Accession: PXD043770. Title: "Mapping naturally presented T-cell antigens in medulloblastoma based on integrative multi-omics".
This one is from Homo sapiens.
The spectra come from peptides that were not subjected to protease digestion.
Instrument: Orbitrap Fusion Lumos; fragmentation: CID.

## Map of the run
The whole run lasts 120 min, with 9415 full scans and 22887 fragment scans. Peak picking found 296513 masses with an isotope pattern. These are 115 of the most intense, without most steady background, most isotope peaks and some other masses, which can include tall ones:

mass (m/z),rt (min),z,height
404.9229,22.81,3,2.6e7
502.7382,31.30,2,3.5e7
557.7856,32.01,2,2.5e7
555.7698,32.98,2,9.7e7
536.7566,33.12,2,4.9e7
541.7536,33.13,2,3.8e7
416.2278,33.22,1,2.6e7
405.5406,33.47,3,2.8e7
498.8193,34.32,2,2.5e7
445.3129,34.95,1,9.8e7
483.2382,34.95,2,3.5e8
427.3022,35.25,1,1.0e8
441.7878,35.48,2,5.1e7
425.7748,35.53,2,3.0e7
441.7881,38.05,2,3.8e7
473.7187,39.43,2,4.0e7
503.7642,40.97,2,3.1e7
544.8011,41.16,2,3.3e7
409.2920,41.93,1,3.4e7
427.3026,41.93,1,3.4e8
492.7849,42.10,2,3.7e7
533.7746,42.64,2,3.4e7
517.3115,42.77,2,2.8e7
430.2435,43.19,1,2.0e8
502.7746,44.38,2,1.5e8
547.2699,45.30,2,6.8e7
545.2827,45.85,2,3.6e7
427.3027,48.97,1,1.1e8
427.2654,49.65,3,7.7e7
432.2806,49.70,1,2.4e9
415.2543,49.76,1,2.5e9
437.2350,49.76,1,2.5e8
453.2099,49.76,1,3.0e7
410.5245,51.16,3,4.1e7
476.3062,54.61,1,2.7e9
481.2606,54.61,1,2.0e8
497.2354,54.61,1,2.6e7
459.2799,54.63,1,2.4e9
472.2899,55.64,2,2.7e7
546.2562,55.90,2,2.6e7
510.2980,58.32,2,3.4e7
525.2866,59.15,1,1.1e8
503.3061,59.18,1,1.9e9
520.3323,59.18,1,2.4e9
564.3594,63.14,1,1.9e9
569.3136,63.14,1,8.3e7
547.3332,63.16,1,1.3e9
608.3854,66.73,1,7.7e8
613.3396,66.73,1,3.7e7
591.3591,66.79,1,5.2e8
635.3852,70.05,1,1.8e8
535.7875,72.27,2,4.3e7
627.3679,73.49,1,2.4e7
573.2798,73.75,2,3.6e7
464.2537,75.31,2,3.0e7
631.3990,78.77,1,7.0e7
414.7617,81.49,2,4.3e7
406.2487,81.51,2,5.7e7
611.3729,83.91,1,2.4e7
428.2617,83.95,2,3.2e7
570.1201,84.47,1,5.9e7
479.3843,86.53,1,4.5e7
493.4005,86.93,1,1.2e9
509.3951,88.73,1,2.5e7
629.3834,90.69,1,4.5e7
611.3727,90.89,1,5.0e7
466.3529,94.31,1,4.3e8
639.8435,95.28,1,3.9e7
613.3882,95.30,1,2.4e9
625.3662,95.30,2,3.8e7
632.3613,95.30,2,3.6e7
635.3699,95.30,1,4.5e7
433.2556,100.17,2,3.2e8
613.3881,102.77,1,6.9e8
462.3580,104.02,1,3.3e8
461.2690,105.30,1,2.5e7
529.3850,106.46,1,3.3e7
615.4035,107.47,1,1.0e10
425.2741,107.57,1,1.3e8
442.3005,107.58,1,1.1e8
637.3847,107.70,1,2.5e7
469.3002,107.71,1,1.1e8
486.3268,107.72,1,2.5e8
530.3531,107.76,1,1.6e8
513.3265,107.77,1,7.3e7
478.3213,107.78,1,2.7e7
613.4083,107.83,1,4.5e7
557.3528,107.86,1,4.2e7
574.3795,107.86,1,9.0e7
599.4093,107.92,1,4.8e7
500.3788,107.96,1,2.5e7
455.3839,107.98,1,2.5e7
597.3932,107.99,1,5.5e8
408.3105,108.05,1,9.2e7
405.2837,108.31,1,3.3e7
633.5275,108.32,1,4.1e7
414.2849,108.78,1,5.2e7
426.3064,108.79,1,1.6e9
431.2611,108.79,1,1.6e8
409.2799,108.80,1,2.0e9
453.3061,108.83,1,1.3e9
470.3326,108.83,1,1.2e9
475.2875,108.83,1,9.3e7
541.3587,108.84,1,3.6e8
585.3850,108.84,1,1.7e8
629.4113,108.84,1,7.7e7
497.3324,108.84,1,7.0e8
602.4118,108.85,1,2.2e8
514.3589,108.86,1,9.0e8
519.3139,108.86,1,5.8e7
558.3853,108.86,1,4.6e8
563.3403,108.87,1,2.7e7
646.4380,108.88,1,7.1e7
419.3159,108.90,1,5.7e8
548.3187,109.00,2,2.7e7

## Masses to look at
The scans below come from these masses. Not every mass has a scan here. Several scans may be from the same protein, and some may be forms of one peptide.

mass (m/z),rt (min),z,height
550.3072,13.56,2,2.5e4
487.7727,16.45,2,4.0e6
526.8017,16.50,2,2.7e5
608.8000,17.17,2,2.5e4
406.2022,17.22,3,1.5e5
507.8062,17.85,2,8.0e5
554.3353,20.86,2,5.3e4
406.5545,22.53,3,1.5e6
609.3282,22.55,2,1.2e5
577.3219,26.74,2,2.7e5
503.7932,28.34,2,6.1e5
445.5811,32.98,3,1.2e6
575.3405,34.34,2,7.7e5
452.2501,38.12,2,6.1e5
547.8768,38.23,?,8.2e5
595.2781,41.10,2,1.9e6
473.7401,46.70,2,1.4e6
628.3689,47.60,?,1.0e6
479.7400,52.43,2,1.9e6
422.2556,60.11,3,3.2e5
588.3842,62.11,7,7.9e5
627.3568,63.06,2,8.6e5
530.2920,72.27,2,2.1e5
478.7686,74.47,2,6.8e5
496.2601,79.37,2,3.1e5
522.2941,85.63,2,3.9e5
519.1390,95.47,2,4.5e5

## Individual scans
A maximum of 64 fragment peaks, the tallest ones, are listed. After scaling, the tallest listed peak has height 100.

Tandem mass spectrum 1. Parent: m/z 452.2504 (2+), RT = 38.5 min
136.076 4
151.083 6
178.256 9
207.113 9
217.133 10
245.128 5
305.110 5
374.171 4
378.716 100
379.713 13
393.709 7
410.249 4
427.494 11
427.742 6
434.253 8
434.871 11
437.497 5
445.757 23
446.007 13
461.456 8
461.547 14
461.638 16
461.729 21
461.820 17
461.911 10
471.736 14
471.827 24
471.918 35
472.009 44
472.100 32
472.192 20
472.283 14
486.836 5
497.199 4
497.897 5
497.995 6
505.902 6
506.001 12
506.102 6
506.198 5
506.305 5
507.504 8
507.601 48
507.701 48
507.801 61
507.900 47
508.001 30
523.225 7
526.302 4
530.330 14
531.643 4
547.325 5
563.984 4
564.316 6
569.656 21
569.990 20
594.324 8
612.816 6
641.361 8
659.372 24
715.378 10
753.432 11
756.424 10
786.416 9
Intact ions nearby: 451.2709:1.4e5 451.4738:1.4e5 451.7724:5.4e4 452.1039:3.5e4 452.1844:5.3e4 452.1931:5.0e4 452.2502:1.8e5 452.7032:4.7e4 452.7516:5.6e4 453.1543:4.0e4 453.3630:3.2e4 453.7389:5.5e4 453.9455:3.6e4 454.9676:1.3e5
Fragment annotation: a2 at 217.133; b2 at 245.128; b3 at 374.171; y8 2+ at 378.716; b8 2+ at 393.709; y6 at 530.330; y7-H2O at 641.361; y7 at 659.372; b7 at 715.378; y8 at 756.424; b8 at 786.416
Top candidate: FPEGKGVAV
Certainty: 0.99
Next best: nothing close
Protein: Calcium-independent phospholipase A2-gamma (PNPLA8, Q9NP80)

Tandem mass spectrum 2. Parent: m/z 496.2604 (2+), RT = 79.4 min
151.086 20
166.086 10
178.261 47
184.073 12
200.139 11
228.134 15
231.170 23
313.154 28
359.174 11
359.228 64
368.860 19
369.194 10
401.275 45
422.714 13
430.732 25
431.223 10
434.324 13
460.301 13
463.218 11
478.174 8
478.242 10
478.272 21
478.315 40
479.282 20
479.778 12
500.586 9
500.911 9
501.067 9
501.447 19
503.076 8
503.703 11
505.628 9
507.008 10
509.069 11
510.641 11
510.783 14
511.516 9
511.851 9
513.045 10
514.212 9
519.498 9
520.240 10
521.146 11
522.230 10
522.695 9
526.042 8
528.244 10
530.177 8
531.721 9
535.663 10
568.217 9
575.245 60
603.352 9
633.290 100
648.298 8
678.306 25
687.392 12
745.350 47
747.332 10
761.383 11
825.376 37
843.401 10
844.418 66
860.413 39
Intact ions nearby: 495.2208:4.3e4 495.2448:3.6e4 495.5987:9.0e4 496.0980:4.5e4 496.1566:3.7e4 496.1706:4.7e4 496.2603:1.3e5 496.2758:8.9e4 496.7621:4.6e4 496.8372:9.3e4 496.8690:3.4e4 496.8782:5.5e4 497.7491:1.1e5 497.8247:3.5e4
Fragment annotation: y3 at 359.228; y5 at 603.352; b6 at 633.290; b7 at 747.332; b8 at 860.413
Top candidate: SATELMNIL
Certainty: 0.65
Next best: nothing close
Protein: Calpain small subunit 1 (CAPNS1, P04632), if the peptide is right

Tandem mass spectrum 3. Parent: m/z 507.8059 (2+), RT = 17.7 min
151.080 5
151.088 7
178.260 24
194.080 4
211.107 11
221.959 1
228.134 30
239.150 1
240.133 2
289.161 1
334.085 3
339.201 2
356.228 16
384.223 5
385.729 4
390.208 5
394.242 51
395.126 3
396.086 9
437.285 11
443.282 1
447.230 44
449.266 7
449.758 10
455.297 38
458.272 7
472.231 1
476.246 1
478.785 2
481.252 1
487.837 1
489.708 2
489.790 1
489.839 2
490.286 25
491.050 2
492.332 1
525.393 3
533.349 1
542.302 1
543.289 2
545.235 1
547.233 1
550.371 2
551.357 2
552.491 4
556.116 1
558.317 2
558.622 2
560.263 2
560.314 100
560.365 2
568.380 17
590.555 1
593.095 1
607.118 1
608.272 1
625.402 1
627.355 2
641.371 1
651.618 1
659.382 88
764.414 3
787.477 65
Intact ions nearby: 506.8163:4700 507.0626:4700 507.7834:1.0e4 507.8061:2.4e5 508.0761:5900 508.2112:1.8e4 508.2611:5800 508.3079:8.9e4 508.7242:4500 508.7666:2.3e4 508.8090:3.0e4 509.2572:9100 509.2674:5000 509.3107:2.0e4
Fragment annotation: b2-NH3 at 211.107; b2 at 228.134; y2 at 289.161; b3-NH3 at 339.201; b3 at 356.228; y7-NH3 2+ at 385.729; y3 at 390.208; y7 2+ at 394.242; b4-H2O at 437.285; y4 at 447.230; y8-H2O 2+ at 449.266; y8-NH3 2+ at 449.758; b4 at 455.297; y8 2+ at 458.272; y5-H2O at 542.302; y5-NH3 at 543.289; b5-H2O at 550.371; b5-NH3 at 551.357; y5 at 560.314; b5 at 568.380; b6 at 625.402; y6-H2O at 641.371; y6 at 659.382; y7 at 787.477
Top candidate: VQKVIGTNR
Certainty: 0.99
Next best: nothing close
Protein: Transforming growth factor-beta-induced protein ig-h3 (TGFBI, Q15582)

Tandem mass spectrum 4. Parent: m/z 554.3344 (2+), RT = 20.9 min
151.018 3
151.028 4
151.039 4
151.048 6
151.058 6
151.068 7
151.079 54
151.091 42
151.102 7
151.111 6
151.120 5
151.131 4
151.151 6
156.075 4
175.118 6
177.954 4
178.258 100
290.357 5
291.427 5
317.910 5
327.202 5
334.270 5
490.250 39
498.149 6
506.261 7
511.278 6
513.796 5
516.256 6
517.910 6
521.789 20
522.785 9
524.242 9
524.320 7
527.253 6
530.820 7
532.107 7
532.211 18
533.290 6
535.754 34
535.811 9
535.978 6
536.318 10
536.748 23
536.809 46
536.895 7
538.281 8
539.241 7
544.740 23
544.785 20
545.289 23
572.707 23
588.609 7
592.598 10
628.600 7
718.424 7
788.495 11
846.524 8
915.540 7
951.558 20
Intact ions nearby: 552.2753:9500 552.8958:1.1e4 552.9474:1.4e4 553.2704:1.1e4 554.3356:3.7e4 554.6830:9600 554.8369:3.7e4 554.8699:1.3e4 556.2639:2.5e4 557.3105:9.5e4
Fragment annotation: y1 at 175.118; b6 at 718.424; y7 at 788.495; b7 at 846.524; b8-H2O at 915.540; y8 at 951.558
Top candidate: RYSVIVKSR
Certainty: 0.75
Next best: nothing close
Protein: Glutamate--cysteine ligase regulatory subunit (GCLM, P48507), if the peptide is right

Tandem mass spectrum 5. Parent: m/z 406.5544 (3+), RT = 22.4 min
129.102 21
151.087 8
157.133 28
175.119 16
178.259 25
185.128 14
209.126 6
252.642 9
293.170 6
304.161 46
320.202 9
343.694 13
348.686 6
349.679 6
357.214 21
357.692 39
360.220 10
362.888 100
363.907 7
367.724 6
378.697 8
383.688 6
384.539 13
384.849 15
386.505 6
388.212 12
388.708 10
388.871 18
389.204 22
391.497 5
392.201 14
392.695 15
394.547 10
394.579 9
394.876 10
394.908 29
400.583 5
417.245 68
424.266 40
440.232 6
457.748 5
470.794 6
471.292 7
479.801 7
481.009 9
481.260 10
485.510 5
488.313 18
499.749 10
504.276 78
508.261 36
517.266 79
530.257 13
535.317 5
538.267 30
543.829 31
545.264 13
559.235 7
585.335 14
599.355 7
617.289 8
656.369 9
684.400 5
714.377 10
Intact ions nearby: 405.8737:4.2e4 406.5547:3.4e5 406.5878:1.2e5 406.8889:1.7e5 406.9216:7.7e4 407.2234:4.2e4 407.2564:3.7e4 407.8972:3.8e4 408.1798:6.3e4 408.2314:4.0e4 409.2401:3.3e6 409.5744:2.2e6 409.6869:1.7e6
Fragment annotation: a2 at 157.133; y1 at 175.119; b2 at 185.128; y3 2+ at 209.126; y4 2+ at 252.642; b6 2+ at 293.170; y2 at 304.161; b7-H2O 2+ at 348.686; b7 2+ at 357.692; b8-H2O 2+ at 392.201; b8-NH3 2+ at 392.695; y3 at 417.245; b9 2+ at 457.748; b5 at 471.292; y4 at 504.276; y9-H2O 2+ at 508.261; y9 2+ at 517.266; b6 at 585.335; b7 at 714.377
Top candidate: ALKGTNESLER
Certainty: 0.99
Next best: nothing close
Protein: Vimentin (VIM, P08670)

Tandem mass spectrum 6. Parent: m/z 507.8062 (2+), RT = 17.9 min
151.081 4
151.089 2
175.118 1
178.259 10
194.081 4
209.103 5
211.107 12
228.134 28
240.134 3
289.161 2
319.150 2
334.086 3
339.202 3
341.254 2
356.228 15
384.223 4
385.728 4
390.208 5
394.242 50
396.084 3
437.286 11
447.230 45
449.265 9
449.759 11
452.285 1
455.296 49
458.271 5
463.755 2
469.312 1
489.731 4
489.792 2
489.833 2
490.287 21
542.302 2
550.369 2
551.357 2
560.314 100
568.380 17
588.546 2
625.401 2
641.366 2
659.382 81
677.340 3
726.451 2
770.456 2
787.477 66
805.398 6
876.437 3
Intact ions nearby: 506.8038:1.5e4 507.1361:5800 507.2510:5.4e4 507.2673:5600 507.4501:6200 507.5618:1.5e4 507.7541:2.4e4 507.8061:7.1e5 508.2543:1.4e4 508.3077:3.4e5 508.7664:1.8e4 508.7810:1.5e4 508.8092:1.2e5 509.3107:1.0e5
Same precursor as scan 3 and at about the same time. Shared peaks include scan 3's y2, y3, y4, y5, y6, y7, y7 2+ and y8 2+.
Fragment annotation: y1 at 175.118; b2-NH3 at 211.107; b2 at 228.134; y2 at 289.161; b3-NH3 at 339.202; internal KVI at 341.254; b3 at 356.228; y7-NH3 2+ at 385.728; y3 at 390.208; y7 2+ at 394.242; b4-H2O at 437.286; y4 at 447.230; y8-H2O 2+ at 449.265; y8-NH3 2+ at 449.759; b4 at 455.296; y8 2+ at 458.271; internal QKVI at 469.312; y5-H2O at 542.302; b5-H2O at 550.369; b5-NH3 at 551.357; y5 at 560.314; b5 at 568.380; b6 at 625.401; y6-H2O at 641.366; y6 at 659.382; b7 at 726.451; y7-NH3 at 770.456; y7 at 787.477
Top candidate: VQKVIGTNR
Certainty: 0.99
Next best: nothing close
Protein: Transforming growth factor-beta-induced protein ig-h3 (TGFBI, Q15582)

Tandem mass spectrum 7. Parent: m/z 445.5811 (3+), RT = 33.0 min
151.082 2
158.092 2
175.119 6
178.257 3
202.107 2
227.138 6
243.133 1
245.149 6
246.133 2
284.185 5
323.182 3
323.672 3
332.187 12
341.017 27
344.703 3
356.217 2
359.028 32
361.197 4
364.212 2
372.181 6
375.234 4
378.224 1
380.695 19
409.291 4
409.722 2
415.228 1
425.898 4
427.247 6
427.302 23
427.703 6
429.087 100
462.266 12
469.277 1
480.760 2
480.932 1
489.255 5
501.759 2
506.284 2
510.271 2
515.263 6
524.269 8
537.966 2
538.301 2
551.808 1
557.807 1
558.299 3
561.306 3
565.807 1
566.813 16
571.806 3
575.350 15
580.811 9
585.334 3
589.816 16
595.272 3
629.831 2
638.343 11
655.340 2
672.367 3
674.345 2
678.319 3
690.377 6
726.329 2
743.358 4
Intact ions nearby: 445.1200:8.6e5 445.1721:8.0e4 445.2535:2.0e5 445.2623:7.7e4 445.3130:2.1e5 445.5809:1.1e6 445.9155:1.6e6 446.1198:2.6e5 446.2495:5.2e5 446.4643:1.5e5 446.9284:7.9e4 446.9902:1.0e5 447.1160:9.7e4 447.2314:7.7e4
Fragment annotation: y1-NH3 at 158.092; y1 at 175.119; b5 2+ at 323.182; b3 at 361.197; b6-NH3 2+ at 372.181; y3 at 375.234; b6 2+ at 380.695; y7-NH3 2+ at 415.228; y4 at 462.266; b4 at 489.255; b9-H2O 2+ at 515.263; b9 2+ at 524.269; y9 2+ at 561.306; b10-H2O 2+ at 571.806; y5 at 575.350; b10 2+ at 580.811; y10 2+ at 589.816; y6-H2O at 672.367; y6 at 690.377; b6-NH3 at 743.358
Top candidate: RGFQRDLSSLR
Certainty: 0.99
Next best: nothing close
Protein: Sterol regulatory element-binding protein 1 (SREBF1, P36956)

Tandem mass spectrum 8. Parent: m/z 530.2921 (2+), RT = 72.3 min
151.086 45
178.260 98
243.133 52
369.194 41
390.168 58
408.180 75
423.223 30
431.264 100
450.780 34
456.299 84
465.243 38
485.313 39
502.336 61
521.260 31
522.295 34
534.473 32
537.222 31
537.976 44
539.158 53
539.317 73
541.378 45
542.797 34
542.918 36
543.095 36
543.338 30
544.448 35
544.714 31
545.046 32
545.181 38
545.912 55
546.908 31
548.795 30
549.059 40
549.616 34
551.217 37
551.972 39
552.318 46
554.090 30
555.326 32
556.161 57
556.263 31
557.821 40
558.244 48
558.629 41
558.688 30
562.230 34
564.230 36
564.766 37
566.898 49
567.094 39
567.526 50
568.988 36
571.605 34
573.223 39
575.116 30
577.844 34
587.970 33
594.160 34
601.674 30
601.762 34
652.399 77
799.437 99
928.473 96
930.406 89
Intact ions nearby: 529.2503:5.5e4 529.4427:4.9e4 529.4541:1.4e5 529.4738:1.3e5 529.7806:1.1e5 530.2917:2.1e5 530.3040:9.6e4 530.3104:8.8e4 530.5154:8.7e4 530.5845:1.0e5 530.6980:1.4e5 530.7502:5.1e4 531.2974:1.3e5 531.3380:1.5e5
Fragment annotation: y2-H2O at 243.133; y3-H2O at 390.168; y3 at 408.180; b4-NH3 at 423.223; y4 at 521.260; b5-NH3 at 522.295; b5 at 539.317; b6 at 652.399; b7 at 799.437; b8 at 928.473
Top candidate: QPTLVIM(+15.99)EL
Certainty: 0.98
Next best: nothing close
Protein: Insulin receptor-related protein (INSRR, P14616) (or a close relative)

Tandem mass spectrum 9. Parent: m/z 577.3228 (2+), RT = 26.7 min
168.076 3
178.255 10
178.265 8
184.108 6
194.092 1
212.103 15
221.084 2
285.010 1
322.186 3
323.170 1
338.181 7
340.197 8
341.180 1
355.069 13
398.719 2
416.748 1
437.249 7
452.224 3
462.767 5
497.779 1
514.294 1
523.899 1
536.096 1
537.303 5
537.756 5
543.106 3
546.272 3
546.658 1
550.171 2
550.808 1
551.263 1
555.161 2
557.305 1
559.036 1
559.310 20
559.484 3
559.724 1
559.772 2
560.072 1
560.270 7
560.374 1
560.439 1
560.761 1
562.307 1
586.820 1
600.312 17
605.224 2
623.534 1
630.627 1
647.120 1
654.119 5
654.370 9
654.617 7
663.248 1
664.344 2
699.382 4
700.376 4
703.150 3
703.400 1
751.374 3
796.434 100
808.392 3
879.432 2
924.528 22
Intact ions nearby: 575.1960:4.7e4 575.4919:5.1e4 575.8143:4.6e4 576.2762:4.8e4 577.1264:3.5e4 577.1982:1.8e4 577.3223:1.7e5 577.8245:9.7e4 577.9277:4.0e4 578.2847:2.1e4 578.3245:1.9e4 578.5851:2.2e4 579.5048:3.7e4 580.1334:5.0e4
Fragment annotation: b2-H2O at 212.103; y2 at 338.181; b3-H2O at 340.197; b3-NH3 at 341.180; y6 2+ at 398.719; y3 at 437.249; y7 2+ at 462.767; b5-NH3 at 537.303; y4 at 600.312; y5 at 699.382; y6 at 796.434; y7 at 924.528
Top candidate: QTKPVYVYR
Certainty: 0.99
Next best: nothing close
Protein: Transcriptional regulator ATRX (ATRX, P46100)

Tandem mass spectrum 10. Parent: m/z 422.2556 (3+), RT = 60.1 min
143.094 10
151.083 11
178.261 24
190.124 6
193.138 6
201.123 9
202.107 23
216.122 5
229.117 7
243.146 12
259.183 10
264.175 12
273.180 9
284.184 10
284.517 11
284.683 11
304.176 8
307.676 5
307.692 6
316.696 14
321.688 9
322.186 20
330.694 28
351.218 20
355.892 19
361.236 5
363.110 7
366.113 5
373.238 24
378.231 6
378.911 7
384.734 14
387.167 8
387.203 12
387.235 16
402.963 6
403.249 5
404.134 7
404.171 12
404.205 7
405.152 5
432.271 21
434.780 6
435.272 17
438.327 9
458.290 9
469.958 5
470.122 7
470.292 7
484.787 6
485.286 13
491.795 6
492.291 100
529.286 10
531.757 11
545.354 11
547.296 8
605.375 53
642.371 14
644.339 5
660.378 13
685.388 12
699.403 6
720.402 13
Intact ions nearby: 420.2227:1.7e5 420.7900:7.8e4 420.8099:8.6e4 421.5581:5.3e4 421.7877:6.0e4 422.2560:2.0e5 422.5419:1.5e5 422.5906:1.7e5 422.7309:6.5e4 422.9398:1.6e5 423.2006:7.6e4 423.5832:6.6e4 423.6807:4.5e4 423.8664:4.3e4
Fragment annotation: internal ID-CO at 201.123; internal ID at 229.117; b4-H2O 2+ at 264.175; b4 2+ at 273.180; b2 at 304.176; b5-H2O 2+ at 321.688; y2 at 322.186; b5 2+ at 330.694; b6-H2O 2+ at 378.231; b6 2+ at 387.235; b3 at 432.271; y3 at 435.272; y4 at 492.291; b4 at 545.354; y5 at 605.375; b5-H2O at 642.371; b5 at 660.378; y6 at 720.402
Top candidate: RFKIDLGIFR
Certainty: 0.99
Next best: nothing close
Protein: SID1 transmembrane family member 1 (SIDT1, Q9NXL6)

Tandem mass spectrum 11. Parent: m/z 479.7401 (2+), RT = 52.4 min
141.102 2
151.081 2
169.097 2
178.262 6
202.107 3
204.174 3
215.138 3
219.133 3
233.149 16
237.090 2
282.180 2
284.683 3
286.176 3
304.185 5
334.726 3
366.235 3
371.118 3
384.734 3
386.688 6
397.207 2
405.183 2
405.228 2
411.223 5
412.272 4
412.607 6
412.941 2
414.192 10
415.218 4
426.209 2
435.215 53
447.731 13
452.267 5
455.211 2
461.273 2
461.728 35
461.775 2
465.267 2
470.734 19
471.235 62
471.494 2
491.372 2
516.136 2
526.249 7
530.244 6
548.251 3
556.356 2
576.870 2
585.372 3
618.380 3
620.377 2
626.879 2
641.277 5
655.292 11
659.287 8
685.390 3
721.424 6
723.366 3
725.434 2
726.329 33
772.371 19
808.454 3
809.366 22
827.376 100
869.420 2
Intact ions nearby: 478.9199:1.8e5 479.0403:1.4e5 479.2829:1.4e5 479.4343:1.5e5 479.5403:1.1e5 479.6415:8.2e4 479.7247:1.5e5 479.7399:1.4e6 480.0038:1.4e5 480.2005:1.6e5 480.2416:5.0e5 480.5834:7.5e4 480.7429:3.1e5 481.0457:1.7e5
Fragment annotation: a2 at 141.102; b2 at 169.097; y2-H2O at 215.138; y2 at 233.149; b3 at 282.180; y3-H2O at 286.176; y3 at 304.185; b4 at 411.223; y4-H2O at 415.218; internal PLED at 455.211; p-H2O 2+ at 470.734; b5 at 526.249; y5-H2O at 530.244; y5 at 548.251; b6 at 655.292; y6-H2O at 659.287; b7 at 726.329; y7-H2O at 772.371; b8-H2O at 809.366; b8 at 827.376; y8-H2O at 869.420
Top candidate: APLEDEATL
Certainty: 0.99
Next best: nothing close
Protein: Ubiquitin-like FUBI-ribosomal protein eS30 fusion protein (FAU, P62861)

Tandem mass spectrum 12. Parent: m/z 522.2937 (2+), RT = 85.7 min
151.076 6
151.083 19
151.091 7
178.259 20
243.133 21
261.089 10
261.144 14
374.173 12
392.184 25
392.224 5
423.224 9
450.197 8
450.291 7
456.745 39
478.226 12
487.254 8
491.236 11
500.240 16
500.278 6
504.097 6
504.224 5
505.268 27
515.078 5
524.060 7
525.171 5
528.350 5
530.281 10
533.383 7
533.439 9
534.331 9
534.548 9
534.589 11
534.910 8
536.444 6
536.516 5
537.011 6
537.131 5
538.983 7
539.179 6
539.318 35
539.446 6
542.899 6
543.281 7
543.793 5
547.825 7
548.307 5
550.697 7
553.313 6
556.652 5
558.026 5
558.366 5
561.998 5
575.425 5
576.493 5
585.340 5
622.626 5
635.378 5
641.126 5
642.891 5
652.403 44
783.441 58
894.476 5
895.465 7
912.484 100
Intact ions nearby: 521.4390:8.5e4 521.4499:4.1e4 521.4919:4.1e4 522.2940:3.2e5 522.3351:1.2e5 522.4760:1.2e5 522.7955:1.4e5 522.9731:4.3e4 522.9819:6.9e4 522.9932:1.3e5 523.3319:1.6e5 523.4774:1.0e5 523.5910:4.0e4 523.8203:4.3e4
Against scan 8, this peptide measures about 16.00 Da lighter. The peaks in common include that scan's b5 and b6. Moved by the same mass: scan 8's b7 to 783.441, b8 to 912.484, y3 to 392.184, y4 to 505.268.
Fragment annotation: y2-H2O at 243.133; internal ME at 261.089; y2 at 261.144; y3-H2O at 374.173; y3 at 392.184; b4-NH3 at 423.224; y4-H2O at 487.254; y4 at 505.268; b5 at 539.318; b6-NH3 at 635.378; b6 at 652.403; b7 at 783.441; b8-H2O at 894.476; b8-NH3 at 895.465; b8 at 912.484
Top candidate: QPTLVIMEL
Certainty: 0.99
Next best: nothing close
Protein: Insulin receptor-related protein (INSRR, P14616) (or a close relative)

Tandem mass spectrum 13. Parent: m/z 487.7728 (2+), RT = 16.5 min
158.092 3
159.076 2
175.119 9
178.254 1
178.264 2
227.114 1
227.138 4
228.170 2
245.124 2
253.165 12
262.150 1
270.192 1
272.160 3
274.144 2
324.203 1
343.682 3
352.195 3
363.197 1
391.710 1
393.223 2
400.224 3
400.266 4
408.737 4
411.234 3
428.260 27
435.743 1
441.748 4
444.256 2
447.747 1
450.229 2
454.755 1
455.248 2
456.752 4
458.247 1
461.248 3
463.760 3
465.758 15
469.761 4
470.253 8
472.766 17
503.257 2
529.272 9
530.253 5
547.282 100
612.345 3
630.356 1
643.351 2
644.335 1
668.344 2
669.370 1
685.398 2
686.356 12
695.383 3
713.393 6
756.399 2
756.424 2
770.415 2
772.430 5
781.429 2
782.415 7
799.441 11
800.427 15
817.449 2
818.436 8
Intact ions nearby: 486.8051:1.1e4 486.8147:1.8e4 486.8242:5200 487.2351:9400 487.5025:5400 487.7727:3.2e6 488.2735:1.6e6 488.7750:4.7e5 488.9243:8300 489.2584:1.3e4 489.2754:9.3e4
Fragment annotation: y1-NH3 at 158.092; b2 at 159.076; y1 at 175.119; y2-NH3 at 245.124; y2 at 262.150; internal LR at 270.192; b3 at 272.160; y5 2+ at 274.144; y6-NH3 2+ at 343.682; y6 2+ at 352.195; y3 at 363.197; b8-H2O 2+ at 391.710; y7-NH3 2+ at 400.224; a4 at 400.266; y7 2+ at 408.737; b4-NH3 at 411.234; b4 at 428.260; y8-NH3 2+ at 435.743; y8 2+ at 444.256; y4 at 450.229; y5-H2O at 529.272; y5-NH3 at 530.253; y5 at 547.282; b6 at 612.345; a7 at 685.398; y6-NH3 at 686.356; b7-H2O at 695.383; b7 at 713.393; a8 at 772.430; b8-H2O at 782.415; y7-NH3 at 799.441; b8 at 800.427
Top candidate: SALRPSTSR
Certainty: 0.99
Next best: nothing close
Protein: Vimentin (VIM, P08670)

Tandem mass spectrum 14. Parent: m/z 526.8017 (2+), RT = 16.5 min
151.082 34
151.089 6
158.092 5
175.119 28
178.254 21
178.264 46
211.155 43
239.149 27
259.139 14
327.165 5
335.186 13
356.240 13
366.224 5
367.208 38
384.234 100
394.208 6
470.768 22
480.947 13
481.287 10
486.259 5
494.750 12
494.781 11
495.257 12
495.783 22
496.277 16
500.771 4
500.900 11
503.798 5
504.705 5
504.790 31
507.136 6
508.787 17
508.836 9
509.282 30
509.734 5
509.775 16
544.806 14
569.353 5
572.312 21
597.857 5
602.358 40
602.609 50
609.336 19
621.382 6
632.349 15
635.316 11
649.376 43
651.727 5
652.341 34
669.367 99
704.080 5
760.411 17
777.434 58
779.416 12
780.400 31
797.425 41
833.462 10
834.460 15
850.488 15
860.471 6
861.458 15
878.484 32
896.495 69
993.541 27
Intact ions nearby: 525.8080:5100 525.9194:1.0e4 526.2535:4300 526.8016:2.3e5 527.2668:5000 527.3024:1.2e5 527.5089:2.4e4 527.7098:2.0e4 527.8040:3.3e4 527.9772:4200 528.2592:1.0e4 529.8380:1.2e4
Fragment annotation: y1-NH3 at 158.092; y1 at 175.119; b2-NH3 at 239.149; y2-NH3 at 259.139; y6 2+ at 335.186; a3 at 356.240; b3-H2O at 366.224; b3-NH3 at 367.208; b3 at 384.234; internal QPPA at 394.208; b4 at 481.287; internal PPAQT at 495.257; y5 at 572.312; a6 at 621.382; b6-NH3 at 632.349; b6 at 649.376; y6-NH3 at 652.341; y6 at 669.367; b7-NH3 at 760.411; b7 at 777.434; y7-H2O at 779.416; y7-NH3 at 780.400; y7 at 797.425; a8 at 850.488; b8-H2O at 860.471; b8-NH3 at 861.458; b8 at 878.484; y8 at 896.495
Top candidate: RVQPPAQTR
Certainty: 0.99
Next best: nothing close
Protein: Latent-transforming growth factor beta-binding protein 2 (LTBP2, Q14767)

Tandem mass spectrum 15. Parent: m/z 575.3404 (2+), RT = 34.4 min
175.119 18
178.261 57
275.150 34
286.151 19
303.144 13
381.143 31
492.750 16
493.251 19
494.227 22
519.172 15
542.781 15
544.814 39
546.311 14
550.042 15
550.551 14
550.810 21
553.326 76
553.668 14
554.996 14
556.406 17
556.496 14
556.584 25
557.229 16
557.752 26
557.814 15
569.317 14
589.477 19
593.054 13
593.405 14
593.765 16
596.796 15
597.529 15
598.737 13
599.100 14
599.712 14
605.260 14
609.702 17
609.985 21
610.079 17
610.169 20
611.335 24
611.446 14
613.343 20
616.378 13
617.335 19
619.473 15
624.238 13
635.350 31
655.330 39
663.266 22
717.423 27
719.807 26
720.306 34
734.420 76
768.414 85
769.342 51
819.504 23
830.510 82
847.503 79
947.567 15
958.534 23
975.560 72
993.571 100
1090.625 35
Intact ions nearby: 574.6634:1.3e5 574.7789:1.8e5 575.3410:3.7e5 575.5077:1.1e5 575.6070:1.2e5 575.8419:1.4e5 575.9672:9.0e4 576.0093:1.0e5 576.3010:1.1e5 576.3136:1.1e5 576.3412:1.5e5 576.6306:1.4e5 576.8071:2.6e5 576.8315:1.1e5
Fragment annotation: y1 at 175.119; y2-NH3 at 286.151; b2-NH3 at 303.144; y5 at 616.378; b5-H2O at 617.335; b5 at 635.350; y6 at 717.423; b6 at 734.420; a7 at 819.504; y7 at 830.510; b7 at 847.503; a8 at 947.567; b8-NH3 at 958.534; b8 at 975.560; y8 at 993.571
Top candidate: RYITTVIQR
Certainty: 0.99
Next best: nothing close
Protein: Serine/threonine-protein phosphatase 2A regulatory subunit B'' subunit alpha (PPP2R3A, Q06190) (or a close relative)

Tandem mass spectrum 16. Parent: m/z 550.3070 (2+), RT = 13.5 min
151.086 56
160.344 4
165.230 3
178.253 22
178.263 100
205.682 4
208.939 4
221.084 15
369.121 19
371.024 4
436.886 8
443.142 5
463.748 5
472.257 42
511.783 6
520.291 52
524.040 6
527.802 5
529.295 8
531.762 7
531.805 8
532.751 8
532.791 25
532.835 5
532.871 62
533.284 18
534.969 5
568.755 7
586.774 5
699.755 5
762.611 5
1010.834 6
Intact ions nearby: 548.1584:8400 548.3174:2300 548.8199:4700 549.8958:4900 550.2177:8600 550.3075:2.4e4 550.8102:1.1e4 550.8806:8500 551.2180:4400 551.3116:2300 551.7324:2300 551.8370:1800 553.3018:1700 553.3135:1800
Fragment annotation: none
Top candidate: unknown

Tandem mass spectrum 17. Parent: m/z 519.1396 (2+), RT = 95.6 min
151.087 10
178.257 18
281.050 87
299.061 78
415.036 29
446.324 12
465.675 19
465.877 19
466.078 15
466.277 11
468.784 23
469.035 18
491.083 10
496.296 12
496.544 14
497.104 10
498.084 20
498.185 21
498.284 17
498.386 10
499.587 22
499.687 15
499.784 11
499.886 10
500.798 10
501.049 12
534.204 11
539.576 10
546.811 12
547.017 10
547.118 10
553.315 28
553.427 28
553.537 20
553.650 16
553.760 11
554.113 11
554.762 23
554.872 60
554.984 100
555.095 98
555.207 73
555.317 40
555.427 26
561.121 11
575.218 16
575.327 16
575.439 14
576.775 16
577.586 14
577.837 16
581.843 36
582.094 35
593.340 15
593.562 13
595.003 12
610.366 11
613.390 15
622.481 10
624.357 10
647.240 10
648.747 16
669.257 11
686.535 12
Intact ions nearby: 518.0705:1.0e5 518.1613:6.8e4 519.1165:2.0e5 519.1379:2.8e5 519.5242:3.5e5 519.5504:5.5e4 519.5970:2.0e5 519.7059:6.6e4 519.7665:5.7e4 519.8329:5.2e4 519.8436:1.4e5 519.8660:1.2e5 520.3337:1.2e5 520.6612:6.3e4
Fragment annotation: none
Top candidate: not identified

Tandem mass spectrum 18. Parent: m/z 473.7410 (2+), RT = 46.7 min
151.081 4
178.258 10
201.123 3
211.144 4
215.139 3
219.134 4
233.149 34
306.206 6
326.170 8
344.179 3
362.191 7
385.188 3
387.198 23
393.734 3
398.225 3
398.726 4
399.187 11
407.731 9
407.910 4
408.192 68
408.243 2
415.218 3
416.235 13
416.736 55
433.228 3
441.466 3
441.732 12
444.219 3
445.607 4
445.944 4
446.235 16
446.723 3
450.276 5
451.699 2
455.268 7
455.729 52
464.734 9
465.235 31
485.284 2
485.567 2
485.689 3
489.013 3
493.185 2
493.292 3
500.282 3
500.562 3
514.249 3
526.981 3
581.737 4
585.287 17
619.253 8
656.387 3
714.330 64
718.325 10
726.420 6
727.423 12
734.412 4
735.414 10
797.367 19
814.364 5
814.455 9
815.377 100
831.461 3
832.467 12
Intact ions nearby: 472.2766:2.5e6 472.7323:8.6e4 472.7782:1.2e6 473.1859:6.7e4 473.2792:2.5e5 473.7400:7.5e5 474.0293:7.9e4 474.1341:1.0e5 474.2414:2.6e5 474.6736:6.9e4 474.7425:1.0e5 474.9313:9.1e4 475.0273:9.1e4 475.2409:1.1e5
Fragment annotation: b2 at 211.144; y2-H2O at 215.139; y2 at 233.149; b3 at 326.170; y3-H2O at 344.179; y3 at 362.191; y4-H2O at 415.218; y4 at 433.228; p-H2O 2+ at 464.734; b5 at 514.249; b6 at 585.287; b7 at 714.330; y7-H2O at 718.325; b8-H2O at 797.367; b8 at 815.377
Top candidate: IPDSTAETL
Certainty: 0.99
Next best: nothing close
Protein: Liprin-beta-1 (PPFIBP1, Q86W92)

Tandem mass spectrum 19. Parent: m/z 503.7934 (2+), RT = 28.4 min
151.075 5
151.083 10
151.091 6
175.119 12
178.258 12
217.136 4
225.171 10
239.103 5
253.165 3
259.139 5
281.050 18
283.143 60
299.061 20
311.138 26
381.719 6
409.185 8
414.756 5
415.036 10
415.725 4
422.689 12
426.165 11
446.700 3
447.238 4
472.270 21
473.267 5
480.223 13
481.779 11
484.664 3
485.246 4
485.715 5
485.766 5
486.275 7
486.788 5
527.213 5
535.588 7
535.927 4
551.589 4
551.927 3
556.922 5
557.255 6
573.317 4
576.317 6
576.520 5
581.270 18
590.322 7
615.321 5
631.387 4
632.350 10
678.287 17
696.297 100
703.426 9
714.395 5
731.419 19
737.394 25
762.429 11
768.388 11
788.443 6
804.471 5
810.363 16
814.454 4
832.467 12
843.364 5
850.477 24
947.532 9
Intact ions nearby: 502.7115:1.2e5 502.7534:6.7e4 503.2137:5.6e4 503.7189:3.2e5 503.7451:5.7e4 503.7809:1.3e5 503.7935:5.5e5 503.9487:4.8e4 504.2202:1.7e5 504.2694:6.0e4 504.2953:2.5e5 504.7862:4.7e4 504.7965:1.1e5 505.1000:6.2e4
Fragment annotation: y1 at 175.119; b2-NH3 at 253.165; y2-NH3 at 259.139; y6 at 590.322; b6-NH3 at 615.321; b6 at 632.350; a7 at 703.426; b7-NH3 at 714.395; b7 at 731.419; y7 at 737.394; a8 at 804.471; b8-H2O at 814.454; b8 at 832.467; y8 at 850.477
Top candidate: RIFSGAVTR
Certainty: 0.99
Next best: nothing close
Protein: Serine/threonine-protein phosphatase 2A regulatory subunit B'' subunit alpha (PPP2R3A, Q06190) (or a close relative)

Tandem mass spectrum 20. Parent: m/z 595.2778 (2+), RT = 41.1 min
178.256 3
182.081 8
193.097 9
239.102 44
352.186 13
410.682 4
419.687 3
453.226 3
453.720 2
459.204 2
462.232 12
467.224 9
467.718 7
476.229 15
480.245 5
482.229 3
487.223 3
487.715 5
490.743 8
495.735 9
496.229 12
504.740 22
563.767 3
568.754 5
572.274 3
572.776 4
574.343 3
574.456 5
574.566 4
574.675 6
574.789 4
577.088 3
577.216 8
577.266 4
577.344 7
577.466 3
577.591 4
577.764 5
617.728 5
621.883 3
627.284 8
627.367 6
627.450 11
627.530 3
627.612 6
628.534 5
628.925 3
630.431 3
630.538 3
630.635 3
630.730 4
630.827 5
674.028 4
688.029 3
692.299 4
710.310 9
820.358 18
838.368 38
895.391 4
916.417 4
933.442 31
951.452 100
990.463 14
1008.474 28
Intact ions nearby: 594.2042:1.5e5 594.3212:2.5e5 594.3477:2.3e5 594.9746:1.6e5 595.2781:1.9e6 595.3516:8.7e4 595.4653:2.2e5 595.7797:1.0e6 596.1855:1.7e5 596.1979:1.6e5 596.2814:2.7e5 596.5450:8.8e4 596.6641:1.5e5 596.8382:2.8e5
Fragment annotation: y1 at 182.081; y2 at 239.102; y3 at 352.186; b7-H2O 2+ at 410.682; b7 2+ at 419.687; y4-H2O at 462.232; b8-H2O 2+ at 467.224; b8-NH3 2+ at 467.718; b8 2+ at 476.229; y4 at 480.245; b9-H2O 2+ at 495.735; b9-NH3 2+ at 496.229; b9 2+ at 504.740; y5-NH3 at 577.266; b6-H2O at 692.299; b6 at 710.310; b7-H2O at 820.358; b7 at 838.368; b8-H2O at 933.442; b8 at 951.452; b9-H2O at 990.463; b9 at 1008.474
Top candidate: ETDHINQIGY
Certainty: 0.90
Next best: nothing close
Protein: Mediator of RNA polymerase II transcription subunit 23 (MED23, Q9ULK4)

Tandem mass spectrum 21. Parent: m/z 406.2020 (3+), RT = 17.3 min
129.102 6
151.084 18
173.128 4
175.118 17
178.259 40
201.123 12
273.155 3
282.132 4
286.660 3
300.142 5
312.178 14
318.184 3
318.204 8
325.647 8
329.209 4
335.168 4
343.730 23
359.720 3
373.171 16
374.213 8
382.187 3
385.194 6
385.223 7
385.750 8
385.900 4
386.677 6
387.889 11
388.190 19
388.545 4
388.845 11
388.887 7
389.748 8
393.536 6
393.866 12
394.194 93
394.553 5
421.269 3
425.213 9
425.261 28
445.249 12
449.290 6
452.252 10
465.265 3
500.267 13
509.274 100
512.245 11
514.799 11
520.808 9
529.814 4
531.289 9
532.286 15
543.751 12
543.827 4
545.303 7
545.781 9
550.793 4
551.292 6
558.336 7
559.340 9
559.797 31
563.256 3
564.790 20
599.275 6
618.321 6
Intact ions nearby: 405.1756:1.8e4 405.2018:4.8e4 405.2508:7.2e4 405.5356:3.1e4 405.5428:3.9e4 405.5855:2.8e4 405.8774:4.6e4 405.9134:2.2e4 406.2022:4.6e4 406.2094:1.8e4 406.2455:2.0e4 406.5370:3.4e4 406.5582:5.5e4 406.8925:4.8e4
Fragment annotation: y1 at 175.118; y5 2+ at 300.142; y3 at 425.213; y4 at 512.245; b5 at 531.289; y5 at 599.275; b6 at 618.321
Top candidate: STRSVSSSSYR
Certainty: 0.90
Next best: nothing close
Protein: Vimentin (VIM, P08670)

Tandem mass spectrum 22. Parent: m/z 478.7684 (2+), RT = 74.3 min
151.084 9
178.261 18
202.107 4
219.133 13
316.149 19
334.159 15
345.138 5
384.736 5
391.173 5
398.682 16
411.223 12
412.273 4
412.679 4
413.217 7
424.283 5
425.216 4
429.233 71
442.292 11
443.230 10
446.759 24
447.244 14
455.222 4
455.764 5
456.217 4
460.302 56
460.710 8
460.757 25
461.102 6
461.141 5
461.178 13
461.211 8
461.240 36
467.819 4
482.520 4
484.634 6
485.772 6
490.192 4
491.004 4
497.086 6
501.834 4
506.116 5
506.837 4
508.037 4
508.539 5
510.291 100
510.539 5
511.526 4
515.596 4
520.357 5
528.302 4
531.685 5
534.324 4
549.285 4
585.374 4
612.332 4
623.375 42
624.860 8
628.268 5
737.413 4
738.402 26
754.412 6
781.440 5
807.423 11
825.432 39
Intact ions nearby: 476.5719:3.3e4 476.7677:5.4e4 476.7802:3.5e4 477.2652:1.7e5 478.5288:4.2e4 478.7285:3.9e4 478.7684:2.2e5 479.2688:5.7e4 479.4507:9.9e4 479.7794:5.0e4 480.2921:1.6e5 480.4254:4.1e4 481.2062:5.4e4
Fragment annotation: y2 at 219.133; y3-H2O at 316.149; y3 at 334.159; b4 at 411.223; y4-H2O at 429.233; y4 at 447.244; b5 at 510.291; y5-H2O at 528.302; b6 at 623.375; b7 at 738.402; b8-H2O at 807.423; b8 at 825.432
Top candidate: LPAEVLDSL
Certainty: 0.98
Next best: nothing close
Protein: Transforming growth factor-beta-induced protein ig-h3 (TGFBI, Q15582)

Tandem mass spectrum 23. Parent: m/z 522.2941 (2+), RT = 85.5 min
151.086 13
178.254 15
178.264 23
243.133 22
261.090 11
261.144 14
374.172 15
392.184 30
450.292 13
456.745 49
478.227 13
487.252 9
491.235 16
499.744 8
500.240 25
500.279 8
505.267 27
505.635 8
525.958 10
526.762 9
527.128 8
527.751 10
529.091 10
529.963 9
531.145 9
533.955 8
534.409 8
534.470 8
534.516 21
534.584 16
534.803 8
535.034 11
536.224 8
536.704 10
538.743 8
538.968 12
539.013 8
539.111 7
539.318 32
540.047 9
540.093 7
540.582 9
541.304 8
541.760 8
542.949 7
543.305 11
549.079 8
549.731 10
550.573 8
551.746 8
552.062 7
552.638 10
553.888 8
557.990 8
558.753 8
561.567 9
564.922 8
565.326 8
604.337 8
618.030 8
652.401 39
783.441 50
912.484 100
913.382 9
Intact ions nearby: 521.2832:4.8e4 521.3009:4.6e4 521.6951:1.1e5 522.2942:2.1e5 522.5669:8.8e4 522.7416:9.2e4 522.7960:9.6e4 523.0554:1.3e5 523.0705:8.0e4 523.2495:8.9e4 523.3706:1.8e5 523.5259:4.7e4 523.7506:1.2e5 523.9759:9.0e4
Same precursor as scan 12 and at about the same time. Shared peaks include that scan's b5, b6, b7, b8, y2, y3 and y4.
Fragment annotation: y2-H2O at 243.133; y2 at 261.144; y3-H2O at 374.172; y3 at 392.184; y4-H2O at 487.252; y4 at 505.267; b5 at 539.318; y5 at 604.337; b6 at 652.401; b7 at 783.441; b8 at 912.484
Top candidate: QPTLVIMEL
Certainty: 0.98
Next best: nothing close
Protein: Insulin receptor-related protein (INSRR, P14616) (or a close relative)

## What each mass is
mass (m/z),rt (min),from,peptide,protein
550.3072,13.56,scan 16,unlabelled,-
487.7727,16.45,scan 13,SALRPSTSR,VIM
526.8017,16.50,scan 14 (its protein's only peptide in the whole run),RVQPPAQTR,LTBP2 (rests on one peptide)
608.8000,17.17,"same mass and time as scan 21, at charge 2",STRSVSSSSYR,VIM
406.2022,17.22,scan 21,STRSVSSSSYR,VIM
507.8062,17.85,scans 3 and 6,VQKVIGTNR,TGFBI
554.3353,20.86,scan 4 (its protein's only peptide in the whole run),RYSVIVKSR (uncertain),"GCLM, if the peptide is right (rests on one peptide)"
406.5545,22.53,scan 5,ALKGTNESLER,VIM
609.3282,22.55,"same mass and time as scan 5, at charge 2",ALKGTNESLER,VIM
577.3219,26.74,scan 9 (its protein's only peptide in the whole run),QTKPVYVYR,ATRX (rests on one peptide)
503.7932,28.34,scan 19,RIFSGAVTR,PPP2R3A (or a close relative)
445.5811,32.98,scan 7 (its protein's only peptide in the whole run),RGFQRDLSSLR,SREBF1 (rests on one peptide)
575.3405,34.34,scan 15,RYITTVIQR,PPP2R3A (or a close relative)
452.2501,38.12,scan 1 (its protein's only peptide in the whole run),FPEGKGVAV,PNPLA8 (rests on one peptide)
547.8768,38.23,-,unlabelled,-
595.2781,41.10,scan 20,ETDHINQIGY,MED23
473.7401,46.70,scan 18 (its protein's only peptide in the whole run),IPDSTAETL,PPFIBP1 (rests on one peptide)
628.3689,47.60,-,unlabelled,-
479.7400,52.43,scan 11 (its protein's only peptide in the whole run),APLEDEATL,FAU (rests on one peptide)
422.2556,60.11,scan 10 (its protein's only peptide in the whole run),RFKIDLGIFR,SIDT1 (rests on one peptide)
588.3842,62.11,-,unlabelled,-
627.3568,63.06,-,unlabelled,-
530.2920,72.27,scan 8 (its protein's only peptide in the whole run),QPTLVIM(+15.99)EL,INSRR (or a close relative) (rests on one peptide)
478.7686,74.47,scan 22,LPAEVLDSL,TGFBI
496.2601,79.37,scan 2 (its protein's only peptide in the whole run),SATELMNIL (uncertain),"CAPNS1, if the peptide is right (rests on one peptide)"
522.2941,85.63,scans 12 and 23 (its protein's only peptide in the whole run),QPTLVIMEL,INSRR (or a close relative) (rests on one peptide)
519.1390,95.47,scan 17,unlabelled,-

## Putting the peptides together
- Scans 3, 6 and 22: 2 peptides of Transforming growth factor-beta-induced protein ig-h3 (TGFBI, Q15582). These scans cover residues 51-59 and 151-159 of its 683 residues.
- Scans 5, 13 and 21: 3 peptides of Vimentin (VIM, P08670). These scans cover residues 2-12, 42-50 and 332-342 of its 466 residues.
- Scans 15 and 19: 2 peptides of Serine/threonine-protein phosphatase 2A regulatory subunit B'' subunit alpha (PPP2R3A, Q06190). These scans cover residues 844-852 and 938-946 of its 1150 residues. Each could also come from a close relative.